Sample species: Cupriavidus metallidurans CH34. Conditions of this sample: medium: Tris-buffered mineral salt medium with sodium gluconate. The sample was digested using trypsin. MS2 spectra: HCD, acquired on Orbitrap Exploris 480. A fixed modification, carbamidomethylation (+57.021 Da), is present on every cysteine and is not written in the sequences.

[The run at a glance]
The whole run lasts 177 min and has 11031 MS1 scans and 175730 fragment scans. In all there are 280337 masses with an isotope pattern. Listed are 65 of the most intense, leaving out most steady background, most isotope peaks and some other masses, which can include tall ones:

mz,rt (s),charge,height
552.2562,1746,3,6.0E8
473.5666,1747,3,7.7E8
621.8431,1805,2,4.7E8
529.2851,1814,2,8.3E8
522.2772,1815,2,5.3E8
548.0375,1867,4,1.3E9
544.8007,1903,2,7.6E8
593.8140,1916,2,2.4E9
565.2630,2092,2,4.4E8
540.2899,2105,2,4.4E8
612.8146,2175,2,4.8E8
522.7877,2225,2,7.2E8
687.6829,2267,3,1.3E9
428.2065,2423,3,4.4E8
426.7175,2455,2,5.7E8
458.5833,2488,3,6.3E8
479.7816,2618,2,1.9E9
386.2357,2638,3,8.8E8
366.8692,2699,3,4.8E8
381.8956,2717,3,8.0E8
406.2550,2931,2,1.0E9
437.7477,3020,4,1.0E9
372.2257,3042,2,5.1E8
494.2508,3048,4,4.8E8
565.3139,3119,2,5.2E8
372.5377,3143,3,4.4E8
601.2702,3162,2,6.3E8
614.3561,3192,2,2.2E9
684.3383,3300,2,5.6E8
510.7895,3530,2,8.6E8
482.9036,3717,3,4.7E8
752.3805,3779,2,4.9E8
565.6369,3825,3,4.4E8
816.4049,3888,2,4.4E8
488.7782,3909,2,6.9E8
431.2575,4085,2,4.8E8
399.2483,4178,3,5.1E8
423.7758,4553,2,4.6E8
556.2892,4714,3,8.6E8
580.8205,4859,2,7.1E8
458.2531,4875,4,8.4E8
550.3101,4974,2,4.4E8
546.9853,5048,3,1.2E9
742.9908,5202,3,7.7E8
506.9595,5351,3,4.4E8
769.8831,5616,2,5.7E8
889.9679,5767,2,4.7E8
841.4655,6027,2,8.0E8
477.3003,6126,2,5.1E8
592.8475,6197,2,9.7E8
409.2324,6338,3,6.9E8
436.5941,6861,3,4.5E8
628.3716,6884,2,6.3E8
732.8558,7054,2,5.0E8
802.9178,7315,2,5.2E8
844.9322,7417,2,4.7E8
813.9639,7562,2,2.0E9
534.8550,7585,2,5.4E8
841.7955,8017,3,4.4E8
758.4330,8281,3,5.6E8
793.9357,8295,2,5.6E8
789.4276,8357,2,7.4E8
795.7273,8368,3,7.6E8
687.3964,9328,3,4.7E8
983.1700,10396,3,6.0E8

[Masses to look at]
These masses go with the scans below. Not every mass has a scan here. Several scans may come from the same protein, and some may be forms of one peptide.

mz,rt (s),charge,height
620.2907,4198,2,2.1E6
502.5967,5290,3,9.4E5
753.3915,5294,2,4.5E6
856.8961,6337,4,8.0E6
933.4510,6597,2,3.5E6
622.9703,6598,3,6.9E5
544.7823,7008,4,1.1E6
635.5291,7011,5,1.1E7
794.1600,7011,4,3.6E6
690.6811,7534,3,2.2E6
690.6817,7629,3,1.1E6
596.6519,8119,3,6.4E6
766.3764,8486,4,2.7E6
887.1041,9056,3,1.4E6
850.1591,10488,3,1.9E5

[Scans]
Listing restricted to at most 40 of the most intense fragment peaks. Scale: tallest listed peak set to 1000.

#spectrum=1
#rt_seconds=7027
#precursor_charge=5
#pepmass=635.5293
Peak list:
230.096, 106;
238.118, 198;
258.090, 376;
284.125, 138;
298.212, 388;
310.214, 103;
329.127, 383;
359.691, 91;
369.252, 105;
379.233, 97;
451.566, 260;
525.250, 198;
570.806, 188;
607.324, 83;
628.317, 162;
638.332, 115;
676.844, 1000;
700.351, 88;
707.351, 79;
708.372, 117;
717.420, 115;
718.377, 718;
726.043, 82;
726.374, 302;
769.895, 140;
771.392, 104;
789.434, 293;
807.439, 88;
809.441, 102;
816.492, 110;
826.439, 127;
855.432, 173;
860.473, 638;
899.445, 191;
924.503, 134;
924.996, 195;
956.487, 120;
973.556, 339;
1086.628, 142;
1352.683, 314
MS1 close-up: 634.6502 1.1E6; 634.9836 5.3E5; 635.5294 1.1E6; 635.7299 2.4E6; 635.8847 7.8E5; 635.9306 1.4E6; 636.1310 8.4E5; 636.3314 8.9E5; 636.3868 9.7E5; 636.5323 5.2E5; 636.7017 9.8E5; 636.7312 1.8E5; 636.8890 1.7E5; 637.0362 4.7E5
Proposed sequence: ALADELSAAGVPCAPVLSVPDALTHPHTAHR
Est. probability: 90%
Peaks accounted for:
| m/z | ion |
|---|---|
| 230.096 | int. PC-CO |
| 258.090 | int. PC |
| 284.125 | int. PDA |
| 310.214 | int. PVL |
| 329.127 | int. PCA |
| 359.691 | y6(2+) |
| 451.566 | y12(3+) |
| 525.250 | int. PCAPV |
| 570.806 | y10(2+) |
| 628.317 | y11(2+) |
| 638.332 | int. PCAPVL |
| 676.844 | y12(2+) |
| 700.351 | b7 |
| 718.377 | y6 |
| 726.043 | y20(3+) |
| 726.374 | y13(2+) |
| 769.895 | y14(2+) |
| 771.392 | b8 |
| 826.439 | y15(2+) |
| 855.432 | y7 |
| 899.445 | b10 |
| 924.503 | y17(2+) |
| 956.487 | y8 |
| 1352.683 | y12 |
Probably co-isolated: LALLAASLELEK, charge 2, m/z 635.88; its peaks: b3 298.212, y7 789.434, y8 860.473, y9 973.556

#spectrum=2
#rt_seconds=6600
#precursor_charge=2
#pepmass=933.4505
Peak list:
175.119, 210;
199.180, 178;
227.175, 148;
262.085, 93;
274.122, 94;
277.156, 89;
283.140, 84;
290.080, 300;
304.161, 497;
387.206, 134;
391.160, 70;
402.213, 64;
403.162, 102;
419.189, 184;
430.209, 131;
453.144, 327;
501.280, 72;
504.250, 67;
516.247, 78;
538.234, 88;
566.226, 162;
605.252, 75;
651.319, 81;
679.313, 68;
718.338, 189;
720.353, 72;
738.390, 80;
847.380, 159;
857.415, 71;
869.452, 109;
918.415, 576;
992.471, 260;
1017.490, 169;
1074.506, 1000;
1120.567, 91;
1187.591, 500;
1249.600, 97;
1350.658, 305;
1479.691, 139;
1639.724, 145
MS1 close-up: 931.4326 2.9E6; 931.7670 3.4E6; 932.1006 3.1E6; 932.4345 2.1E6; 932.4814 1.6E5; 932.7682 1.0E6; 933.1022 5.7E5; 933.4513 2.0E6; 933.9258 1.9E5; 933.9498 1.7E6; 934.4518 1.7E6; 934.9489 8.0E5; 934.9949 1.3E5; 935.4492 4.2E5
Proposed sequence: ILCEYLGVAELADDER
Est. probability: 99%
Peaks accounted for:
| m/z | ion |
|---|---|
| 175.119 | y1 |
| 199.180 | a2 |
| 227.175 | b2 |
| 262.085 | int. CE-CO |
| 274.122 | int. LC |
| 277.156 | int. YL |
| 290.080 | int. CE |
| 304.161 | y2 |
| 387.206 | b3 |
| 403.162 | int. LCE |
| 419.189 | y3 |
| 453.144 | int. CEY |
| 516.247 | b4 |
| 566.226 | int. LCEY |
| 605.252 | y5 |
| 651.319 | a5 |
| 679.313 | b5 |
| 718.338 | y6 |
| 847.380 | y7 |
| 918.415 | y8 |
| 1017.490 | y9 |
| 1074.506 | y10 |
| 1187.591 | y11 |
| 1350.658 | y12 |
| 1479.691 | y13 |
| 1639.724 | y14 |

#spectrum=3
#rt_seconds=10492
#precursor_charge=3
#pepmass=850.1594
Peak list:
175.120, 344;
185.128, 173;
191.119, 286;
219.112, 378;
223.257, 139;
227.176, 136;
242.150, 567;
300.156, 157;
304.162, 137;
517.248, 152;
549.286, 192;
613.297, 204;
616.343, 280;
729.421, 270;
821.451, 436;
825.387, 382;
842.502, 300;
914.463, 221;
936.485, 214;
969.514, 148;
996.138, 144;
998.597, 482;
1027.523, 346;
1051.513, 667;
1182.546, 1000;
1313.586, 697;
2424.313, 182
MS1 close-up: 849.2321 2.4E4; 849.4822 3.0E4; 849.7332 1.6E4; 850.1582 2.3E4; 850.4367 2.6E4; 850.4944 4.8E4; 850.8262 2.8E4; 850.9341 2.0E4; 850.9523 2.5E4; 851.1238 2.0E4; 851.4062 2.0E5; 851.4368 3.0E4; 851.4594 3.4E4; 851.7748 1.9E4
Proposed sequence: VGLPVVDMVTGLNAALGVLLALQER
Est. probability: 90%
Peaks accounted for:
| m/z | ion |
|---|---|
| 175.120 | y1 |
| 242.150 | int. ALG |
| 300.156 | y5-NH3(2+) |
| 304.162 | y2 |
| 616.343 | y5 |
| 729.421 | y6 |
| 842.502 | y7 |
| 998.597 | y9 |

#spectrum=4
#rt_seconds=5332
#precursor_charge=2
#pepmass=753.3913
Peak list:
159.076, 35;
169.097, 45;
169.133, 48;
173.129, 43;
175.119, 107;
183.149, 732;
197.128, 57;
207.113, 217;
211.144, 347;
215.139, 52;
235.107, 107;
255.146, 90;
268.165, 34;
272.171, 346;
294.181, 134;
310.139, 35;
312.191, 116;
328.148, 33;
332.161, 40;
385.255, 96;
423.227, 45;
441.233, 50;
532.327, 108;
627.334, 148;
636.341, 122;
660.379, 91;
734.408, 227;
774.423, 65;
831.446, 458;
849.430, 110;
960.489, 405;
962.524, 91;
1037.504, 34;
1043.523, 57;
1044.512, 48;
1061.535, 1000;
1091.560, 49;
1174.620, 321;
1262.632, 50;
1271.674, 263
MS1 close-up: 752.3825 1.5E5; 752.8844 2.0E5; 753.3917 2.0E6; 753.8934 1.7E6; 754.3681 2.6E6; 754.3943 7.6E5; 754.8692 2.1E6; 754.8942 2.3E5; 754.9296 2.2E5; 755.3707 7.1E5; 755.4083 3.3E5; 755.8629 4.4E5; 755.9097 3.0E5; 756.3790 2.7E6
Proposed sequence: YAPLTEGNQFLPR
Est. probability: 99%
Peaks accounted for:
| m/z | ion |
|---|---|
| 169.097 | int. AP |
| 175.119 | y1 |
| 183.149 | int. PL-CO |
| 197.128 | int. LT-H2O |
| 207.113 | a2 |
| 211.144 | int. PL |
| 215.139 | int. LT |
| 235.107 | b2 |
| 255.146 | y2-NH3 |
| 272.171 | y2 |
| 312.191 | int. PLT |
| 332.161 | b3 |
| 385.255 | y3 |
| 441.233 | int. PLTE |
| 532.327 | y4 |
| 627.334 | y11-H2O(2+) |
| 636.341 | y11(2+) |
| 660.379 | y5 |
| 774.423 | y6 |
| 831.446 | y7 |
| 960.489 | y8 |
| 1043.523 | y9-H2O |
| 1044.512 | y9-NH3 |
| 1061.535 | y9 |
| 1174.620 | y10 |
| 1271.674 | y11 |
Probably co-isolated: ASSGNELDPETIFK, charge 2, m/z 754.37; its peaks: b2 159.076, y2 294.181, y6 734.408, y7 849.430, y8 962.524, y9 1091.560, y11 1262.632

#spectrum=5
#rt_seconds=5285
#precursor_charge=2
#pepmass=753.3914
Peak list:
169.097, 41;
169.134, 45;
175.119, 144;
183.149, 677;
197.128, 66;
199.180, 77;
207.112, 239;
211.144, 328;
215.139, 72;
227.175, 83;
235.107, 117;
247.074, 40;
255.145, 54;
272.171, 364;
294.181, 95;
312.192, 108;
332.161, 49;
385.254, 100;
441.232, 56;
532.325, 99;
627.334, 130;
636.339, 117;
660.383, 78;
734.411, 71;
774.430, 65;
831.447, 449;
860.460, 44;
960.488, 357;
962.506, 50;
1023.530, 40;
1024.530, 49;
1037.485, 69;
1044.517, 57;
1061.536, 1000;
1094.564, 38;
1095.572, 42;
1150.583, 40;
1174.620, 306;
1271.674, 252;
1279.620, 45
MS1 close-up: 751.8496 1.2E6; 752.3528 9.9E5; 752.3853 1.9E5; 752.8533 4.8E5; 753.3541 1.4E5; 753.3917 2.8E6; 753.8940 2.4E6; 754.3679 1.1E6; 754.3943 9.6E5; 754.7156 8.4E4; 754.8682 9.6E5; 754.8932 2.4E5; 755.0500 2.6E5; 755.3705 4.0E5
Same precursor as scan 4. Recurring here: that scan's y5, y6, y7, y8, y9, y10, y11 and y11(2+).
Proposed sequence: YAPLTEGNQFLPR
Est. probability: 99%
Peaks accounted for:
| m/z | ion |
|---|---|
| 169.097 | int. AP |
| 175.119 | y1 |
| 183.149 | int. PL-CO |
| 197.128 | int. LT-H2O |
| 207.112 | a2 |
| 211.144 | int. PL |
| 215.139 | int. LT |
| 235.107 | b2 |
| 255.145 | y2-NH3 |
| 272.171 | y2 |
| 294.181 | int. PLT-H2O |
| 312.192 | int. PLT |
| 332.161 | b3 |
| 385.254 | y3 |
| 441.232 | int. PLTE |
| 532.325 | y4 |
| 627.334 | y11-H2O(2+) |
| 636.339 | y11(2+) |
| 660.383 | y5 |
| 774.430 | y6 |
| 831.447 | y7 |
| 960.488 | y8 |
| 1044.517 | y9-NH3 |
| 1061.536 | y9 |
| 1174.620 | y10 |
| 1271.674 | y11 |

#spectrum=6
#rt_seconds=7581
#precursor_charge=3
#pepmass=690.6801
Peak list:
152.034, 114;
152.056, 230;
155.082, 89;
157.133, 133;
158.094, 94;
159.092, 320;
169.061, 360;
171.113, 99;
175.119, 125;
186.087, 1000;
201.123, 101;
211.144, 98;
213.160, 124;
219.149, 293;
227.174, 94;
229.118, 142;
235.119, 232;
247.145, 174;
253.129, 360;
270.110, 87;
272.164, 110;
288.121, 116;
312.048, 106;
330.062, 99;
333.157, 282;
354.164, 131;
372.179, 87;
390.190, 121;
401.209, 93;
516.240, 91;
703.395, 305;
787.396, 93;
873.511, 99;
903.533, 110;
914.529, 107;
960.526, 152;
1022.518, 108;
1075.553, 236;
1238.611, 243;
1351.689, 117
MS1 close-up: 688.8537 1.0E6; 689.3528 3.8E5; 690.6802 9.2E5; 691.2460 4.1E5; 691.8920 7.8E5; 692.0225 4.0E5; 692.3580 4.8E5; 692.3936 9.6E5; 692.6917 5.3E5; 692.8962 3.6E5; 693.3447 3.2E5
Proposed sequence: GQFVESALYDSGLSLLHPH
Est. probability: 99%
Peaks accounted for:
| m/z | ion |
|---|---|
| 158.094 | a2 |
| 169.061 | b2-NH3 |
| 171.113 | int. GL |
| 186.087 | b2 |
| 201.123 | int. LS |
| 219.149 | int. FV-CO |
| 227.174 | int. LL |
| 229.118 | int. VE |
| 235.119 | y2-H2O |
| 247.145 | int. FV |
| 253.129 | y2 |
| 270.110 | int. ESA-H2O |
| 288.121 | int. ESA |
| 333.157 | b3 |
| 372.179 | y3-H2O |
| 390.190 | y3 |
| 703.395 | y6 |
| 873.511 | y8 |
| 960.526 | y9 |
| 1075.553 | y10 |
| 1238.611 | y11 |
| 1351.689 | y12 |

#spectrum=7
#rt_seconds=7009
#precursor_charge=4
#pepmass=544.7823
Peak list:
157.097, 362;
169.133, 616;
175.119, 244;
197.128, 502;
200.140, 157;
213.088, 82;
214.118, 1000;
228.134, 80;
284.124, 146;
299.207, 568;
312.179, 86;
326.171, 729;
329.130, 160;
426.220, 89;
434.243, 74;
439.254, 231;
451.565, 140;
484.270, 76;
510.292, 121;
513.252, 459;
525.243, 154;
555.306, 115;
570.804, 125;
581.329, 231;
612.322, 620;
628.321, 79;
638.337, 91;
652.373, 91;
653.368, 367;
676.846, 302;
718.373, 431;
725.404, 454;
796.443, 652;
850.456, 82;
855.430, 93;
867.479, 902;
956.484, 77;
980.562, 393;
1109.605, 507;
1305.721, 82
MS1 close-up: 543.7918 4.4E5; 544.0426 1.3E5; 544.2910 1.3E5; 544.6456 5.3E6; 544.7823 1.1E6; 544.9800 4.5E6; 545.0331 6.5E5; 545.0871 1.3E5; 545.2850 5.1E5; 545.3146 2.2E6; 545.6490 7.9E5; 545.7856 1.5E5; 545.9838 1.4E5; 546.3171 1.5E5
Relative to scan 1, this peptide measures about 997.51 Da lighter. Shared peaks include scan 1's y6, y7, y8, y10(2+), y11(2+), y12(2+) and y12(3+).
Proposed sequence: PCAPVLSVPDALTHPHTAHR
Est. probability: 99%
Peaks accounted for:
| m/z | ion |
|---|---|
| 175.119 | y1 |
| 312.179 | y2 |
| 329.130 | b3 |
| 451.565 | y12(3+) |
| 484.270 | y4 |
| 525.243 | b5 |
| 570.804 | y10(2+) |
| 628.321 | y11(2+) |
| 638.337 | b6 |
| 676.846 | y12(2+) |
| 718.373 | y6 |
| 855.430 | y7 |
| 956.484 | y8 |

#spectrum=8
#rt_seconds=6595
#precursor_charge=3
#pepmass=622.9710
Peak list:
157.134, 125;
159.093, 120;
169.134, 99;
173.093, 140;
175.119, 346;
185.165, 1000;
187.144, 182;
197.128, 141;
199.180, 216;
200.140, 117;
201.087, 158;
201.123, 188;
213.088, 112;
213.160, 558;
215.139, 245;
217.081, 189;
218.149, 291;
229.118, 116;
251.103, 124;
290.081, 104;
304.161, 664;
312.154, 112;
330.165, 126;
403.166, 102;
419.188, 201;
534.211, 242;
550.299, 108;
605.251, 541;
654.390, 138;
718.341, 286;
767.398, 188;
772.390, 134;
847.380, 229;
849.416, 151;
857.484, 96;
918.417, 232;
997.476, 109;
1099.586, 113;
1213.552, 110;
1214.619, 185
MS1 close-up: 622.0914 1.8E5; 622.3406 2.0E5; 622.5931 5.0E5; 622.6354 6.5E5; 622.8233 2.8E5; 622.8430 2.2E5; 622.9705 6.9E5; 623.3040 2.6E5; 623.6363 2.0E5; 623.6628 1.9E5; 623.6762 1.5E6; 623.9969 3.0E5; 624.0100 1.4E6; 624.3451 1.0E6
Proposed sequence: ILCEYLGVAELADDER picked at isotope +1
Est. probability: 99%
Peaks accounted for:
| m/z | ion |
|---|---|
| 175.119 | y1 |
| 199.180 | a2 |
| 304.161 | y2 |
| 403.166 | int. LCE |
| 419.188 | y3 |
| 534.211 | y4 |
| 605.251 | y5 |
| 718.341 | y6 |
| 847.380 | y7 |
| 849.416 | b7 |
| 918.417 | y8 |

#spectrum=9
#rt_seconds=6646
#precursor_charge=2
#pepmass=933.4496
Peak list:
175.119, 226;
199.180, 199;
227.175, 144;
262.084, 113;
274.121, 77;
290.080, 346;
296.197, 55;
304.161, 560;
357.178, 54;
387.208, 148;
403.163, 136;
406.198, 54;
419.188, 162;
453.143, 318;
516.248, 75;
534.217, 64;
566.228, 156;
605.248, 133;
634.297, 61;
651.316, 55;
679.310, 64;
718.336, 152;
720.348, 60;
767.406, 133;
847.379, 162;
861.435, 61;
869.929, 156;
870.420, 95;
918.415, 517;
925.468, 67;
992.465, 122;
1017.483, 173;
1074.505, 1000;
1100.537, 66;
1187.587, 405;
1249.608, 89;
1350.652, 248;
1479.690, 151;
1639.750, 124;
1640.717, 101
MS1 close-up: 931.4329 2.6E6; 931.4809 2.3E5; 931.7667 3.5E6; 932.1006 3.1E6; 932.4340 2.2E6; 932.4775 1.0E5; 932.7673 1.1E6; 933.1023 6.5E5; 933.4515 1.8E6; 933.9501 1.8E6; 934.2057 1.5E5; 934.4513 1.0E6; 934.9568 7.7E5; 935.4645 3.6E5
The same precursor as scan 2. The peaks in common include that scan's y6, y7, y8, y9, y10, y11, y12 and y13.
Proposed sequence: ILCEYLGVAELADDER
Est. probability: 99%
Peaks accounted for:
| m/z | ion |
|---|---|
| 175.119 | y1 |
| 199.180 | a2 |
| 227.175 | b2 |
| 262.084 | int. CE-CO |
| 274.121 | int. LC |
| 290.080 | int. CE |
| 304.161 | y2 |
| 357.178 | int. GVAE |
| 387.208 | b3 |
| 403.163 | int. LCE |
| 406.198 | int. EYL |
| 419.188 | y3 |
| 453.143 | int. CEY |
| 516.248 | b4 |
| 534.217 | y4 |
| 566.228 | int. LCEY |
| 605.248 | y5 |
| 651.316 | a5 |
| 679.310 | b5 |
| 718.336 | y6 |
| 847.379 | y7 |
| 918.415 | y8 |
| 1017.483 | y9 |
| 1074.505 | y10 |
| 1187.587 | y11 |
| 1350.652 | y12 |
| 1479.690 | y13 |

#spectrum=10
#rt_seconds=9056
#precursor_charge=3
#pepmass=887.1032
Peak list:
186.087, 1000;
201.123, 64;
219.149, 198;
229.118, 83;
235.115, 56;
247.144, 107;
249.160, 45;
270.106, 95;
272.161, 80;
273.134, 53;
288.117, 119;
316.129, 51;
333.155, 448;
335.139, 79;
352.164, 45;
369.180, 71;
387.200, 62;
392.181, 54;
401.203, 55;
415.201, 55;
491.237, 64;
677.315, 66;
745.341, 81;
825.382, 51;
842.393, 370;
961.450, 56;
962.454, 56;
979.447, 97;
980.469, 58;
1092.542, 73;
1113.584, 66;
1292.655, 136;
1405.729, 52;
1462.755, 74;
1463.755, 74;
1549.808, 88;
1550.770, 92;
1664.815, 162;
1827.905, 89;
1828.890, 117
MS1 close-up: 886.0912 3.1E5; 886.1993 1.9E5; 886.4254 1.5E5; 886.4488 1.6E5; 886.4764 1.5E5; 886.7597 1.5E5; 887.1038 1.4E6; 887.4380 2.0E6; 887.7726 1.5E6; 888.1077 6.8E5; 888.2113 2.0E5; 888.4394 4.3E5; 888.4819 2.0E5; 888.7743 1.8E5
Compared with scan 6, the neutral mass is about 589.27 Da heavier. Recurring here: scan 6's b2 and b3. Moved by the same mass: that scan's y2 to 842.393 (y7 here), y3 to 979.447 (y8 here), y6 to 1292.655 (y11 here), y8 to 1462.755 (y13 here), y9 to 1549.808 (y14 here).
Proposed sequence: GQFVESALYDSGLSLLHPHAANWF
Est. probability: 99%
Peaks accounted for:
| m/z | ion |
|---|---|
| 186.087 | b2 |
| 201.123 | int. LS |
| 219.149 | int. FV-CO |
| 229.118 | int. VE |
| 247.144 | int. FV |
| 270.106 | int. ESA-H2O |
| 272.161 | int. SAL |
| 288.117 | int. ESA |
| 316.129 | b3-NH3 |
| 333.155 | b3 |
| 352.164 | y2 |
| 392.181 | int. LYD |
| 401.203 | int. ESAL |
| 415.201 | b4-NH3 |
| 491.237 | int. PHAAN |
| 677.315 | int. PHAANW |
| 745.341 | y6 |
| 842.393 | y7 |
| 979.447 | y8 |
| 1092.542 | y9 |
| 1292.655 | y11 |
| 1405.729 | y12 |
| 1462.755 | y13 |
| 1463.755 | y13 13C |
| 1549.808 | y14 |
| 1664.815 | y15 |
| 1827.905 | y16 |

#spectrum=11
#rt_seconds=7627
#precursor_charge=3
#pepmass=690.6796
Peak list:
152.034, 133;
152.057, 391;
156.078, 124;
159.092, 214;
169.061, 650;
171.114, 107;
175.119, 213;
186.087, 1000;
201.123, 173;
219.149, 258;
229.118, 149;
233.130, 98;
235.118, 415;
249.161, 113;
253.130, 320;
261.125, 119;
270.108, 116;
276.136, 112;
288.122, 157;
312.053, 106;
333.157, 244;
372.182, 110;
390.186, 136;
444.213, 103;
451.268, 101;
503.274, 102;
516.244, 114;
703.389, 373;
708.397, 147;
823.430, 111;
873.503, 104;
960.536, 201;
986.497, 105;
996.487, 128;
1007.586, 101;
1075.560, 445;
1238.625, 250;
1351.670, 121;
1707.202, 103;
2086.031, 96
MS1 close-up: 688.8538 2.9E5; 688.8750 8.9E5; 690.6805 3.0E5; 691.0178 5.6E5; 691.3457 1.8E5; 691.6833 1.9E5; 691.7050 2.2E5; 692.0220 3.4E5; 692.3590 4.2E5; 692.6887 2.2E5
Same precursor as scan 6. Recurring here: scan 6's b3, y2, y3, y6, y8, y9, y10 and y11.
Proposed sequence: GQFVESALYDSGLSLLHPH
Est. probability: 99%
Peaks accounted for:
| m/z | ion |
|---|---|
| 156.078 | y1 |
| 169.061 | b2-NH3 |
| 171.114 | int. GL |
| 186.087 | b2 |
| 201.123 | int. LS |
| 229.118 | int. VE |
| 235.118 | y2-H2O |
| 253.130 | y2 |
| 270.108 | int. ESA-H2O |
| 276.136 | int. QF |
| 288.122 | int. ESA |
| 333.157 | b3 |
| 372.182 | y3-H2O |
| 390.186 | y3 |
| 451.268 | int. SLLH |
| 503.274 | y4 |
| 703.389 | y6 |
| 873.503 | y8 |
| 960.536 | y9 |
| 1075.560 | y10 |
| 1238.625 | y11 |

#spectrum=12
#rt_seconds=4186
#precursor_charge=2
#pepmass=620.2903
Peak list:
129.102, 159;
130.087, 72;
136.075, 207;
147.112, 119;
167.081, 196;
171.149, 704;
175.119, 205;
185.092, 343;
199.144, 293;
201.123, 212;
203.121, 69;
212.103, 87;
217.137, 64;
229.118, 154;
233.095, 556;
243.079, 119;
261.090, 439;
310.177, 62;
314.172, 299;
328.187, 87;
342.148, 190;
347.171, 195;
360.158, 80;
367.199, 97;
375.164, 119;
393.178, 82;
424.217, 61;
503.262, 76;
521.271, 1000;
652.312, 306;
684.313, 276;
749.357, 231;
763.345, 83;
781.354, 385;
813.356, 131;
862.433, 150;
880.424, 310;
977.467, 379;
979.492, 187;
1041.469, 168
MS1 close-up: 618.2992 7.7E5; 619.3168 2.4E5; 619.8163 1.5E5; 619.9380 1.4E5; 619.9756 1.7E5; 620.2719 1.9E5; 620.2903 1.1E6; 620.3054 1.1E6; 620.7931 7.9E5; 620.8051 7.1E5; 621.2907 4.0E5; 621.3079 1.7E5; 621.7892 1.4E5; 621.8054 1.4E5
Proposed sequence: EMVVEMPGGYK
Est. probability: 99%
Peaks accounted for:
| m/z | ion |
|---|---|
| 129.102 | y1-H2O |
| 130.087 | y1-NH3 |
| 136.075 | imm Y |
| 147.112 | y1 |
| 201.123 | int. VE-CO |
| 212.103 | int. PGG |
| 229.118 | int. VE |
| 233.095 | a2 |
| 243.079 | b2-H2O |
| 261.090 | b2 |
| 310.177 | y2 |
| 328.187 | int. VVE |
| 342.148 | b3-H2O |
| 360.158 | b3 |
| 367.199 | y3 |
| 375.164 | int. PGGY |
| 424.217 | y4 |
| 521.271 | y5 |
| 652.312 | y6 |
| 763.345 | y7-H2O |
| 781.354 | y7 |
| 880.424 | y8 |
| 979.492 | y9 |
Probably co-isolated: VVDLEGFGM(ox)TR, charge 2, m/z 620.31; its peaks: y1 175.119, b2 199.144, b3 314.172, y6 684.313, y7 813.356, y9 1041.469

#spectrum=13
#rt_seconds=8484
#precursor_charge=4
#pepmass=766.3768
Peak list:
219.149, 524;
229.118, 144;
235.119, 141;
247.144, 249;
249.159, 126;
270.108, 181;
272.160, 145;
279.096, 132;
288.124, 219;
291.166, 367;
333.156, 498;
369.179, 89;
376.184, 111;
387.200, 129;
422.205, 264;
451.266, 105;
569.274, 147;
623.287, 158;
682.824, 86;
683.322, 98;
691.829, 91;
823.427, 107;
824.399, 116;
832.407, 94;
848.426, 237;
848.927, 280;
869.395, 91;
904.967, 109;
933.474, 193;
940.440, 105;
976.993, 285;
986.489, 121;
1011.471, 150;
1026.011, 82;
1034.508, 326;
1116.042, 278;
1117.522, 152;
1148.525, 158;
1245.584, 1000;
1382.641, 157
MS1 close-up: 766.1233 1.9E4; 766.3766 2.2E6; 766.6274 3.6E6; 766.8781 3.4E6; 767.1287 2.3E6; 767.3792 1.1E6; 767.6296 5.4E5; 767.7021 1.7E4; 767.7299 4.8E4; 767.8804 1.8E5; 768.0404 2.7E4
Relative to scan 10, this peptide measures about 403.19 Da heavier. Shared peaks include scan 10's b3. Moved by the same mass: that scan's y6 to 1148.525 (y10 here), y7 to 1245.584 (y11 here), y8 to 1382.641 (y12 here).
Proposed sequence: GQFVESALYDSGLSLLHPHAANWFMSGK
Est. probability: 99%
Peaks accounted for:
| m/z | ion |
|---|---|
| 219.149 | int. FV-CO |
| 229.118 | int. VE |
| 235.119 | int. HP |
| 247.144 | int. FV |
| 272.160 | int. SAL |
| 279.096 | int. YD |
| 291.166 | y3 |
| 333.156 | b3 |
| 369.179 | y6-H2O(2+) |
| 376.184 | int. FVE |
| 422.205 | y4 |
| 451.266 | int. SLLH |
| 569.274 | y5 |
| 623.287 | y11(2+) |
| 682.824 | y12-H2O(2+) |
| 683.322 | y12-H2O(2+) 13C |
| 691.829 | y12(2+) |
| 848.426 | y15(2+) |
| 848.927 | y15(2+) 13C |
| 869.395 | y7 |
| 904.967 | y16(2+) |
| 933.474 | y17(2+) |
| 940.440 | y8 |
| 976.993 | y18(2+) |
| 1011.471 | y9 |
| 1034.508 | y19(2+) |
| 1116.042 | y20(2+) |
| 1148.525 | y10 |
| 1245.584 | y11 |
| 1382.641 | y12 |

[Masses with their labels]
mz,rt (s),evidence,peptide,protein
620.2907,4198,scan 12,EMVVEMPGGYK,L-carnitine dehydratase/bile acid-inducible protein F (Q1LAS2)
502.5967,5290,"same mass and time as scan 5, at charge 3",YAPLTEGNQFLPR,L-carnitine dehydratase/bile acid-inducible protein F (Q1LAS2)
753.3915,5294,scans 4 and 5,YAPLTEGNQFLPR,L-carnitine dehydratase/bile acid-inducible protein F (Q1LAS2)
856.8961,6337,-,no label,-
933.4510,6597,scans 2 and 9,ILCEYLGVAELADDER,L-carnitine dehydratase/bile acid-inducible protein F (Q1LAS2)
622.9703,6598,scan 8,ILCEYLGVAELADDER picked at isotope +1,L-carnitine dehydratase/bile acid-inducible protein F (Q1LAS2)
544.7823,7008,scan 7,PCAPVLSVPDALTHPHTAHR,L-carnitine dehydratase/bile acid-inducible protein F (Q1LAS2)
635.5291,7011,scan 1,ALADELSAAGVPCAPVLSVPDALTHPHTAHR,L-carnitine dehydratase/bile acid-inducible protein F (Q1LAS2)
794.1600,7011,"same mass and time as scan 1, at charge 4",ALADELSAAGVPCAPVLSVPDALTHPHTAHR,L-carnitine dehydratase/bile acid-inducible protein F (Q1LAS2)
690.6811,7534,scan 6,GQFVESALYDSGLSLLHPH,L-carnitine dehydratase/bile acid-inducible protein F (Q1LAS2)
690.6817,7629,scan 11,GQFVESALYDSGLSLLHPH,L-carnitine dehydratase/bile acid-inducible protein F (Q1LAS2)
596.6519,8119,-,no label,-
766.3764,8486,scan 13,GQFVESALYDSGLSLLHPHAANWFMSGK,L-carnitine dehydratase/bile acid-inducible protein F (Q1LAS2)
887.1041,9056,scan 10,GQFVESALYDSGLSLLHPHAANWF,L-carnitine dehydratase/bile acid-inducible protein F (Q1LAS2)
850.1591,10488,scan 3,VGLPVVDMVTGLNAALGVLLALQER,L-carnitine dehydratase/bile acid-inducible protein F (Q1LAS2)

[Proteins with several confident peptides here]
- Scans 1, 2, 3, 4, 5, 6, 7, 8, 9, 10, 11, 12 and 13: 9 peptides of L-carnitine dehydratase/bile acid-inducible protein F (Rmet_5895, Q1LAS2). These scans cover residues 166-190, 196-223, 260-275, 304-345 and 362-374 of its 379 residues.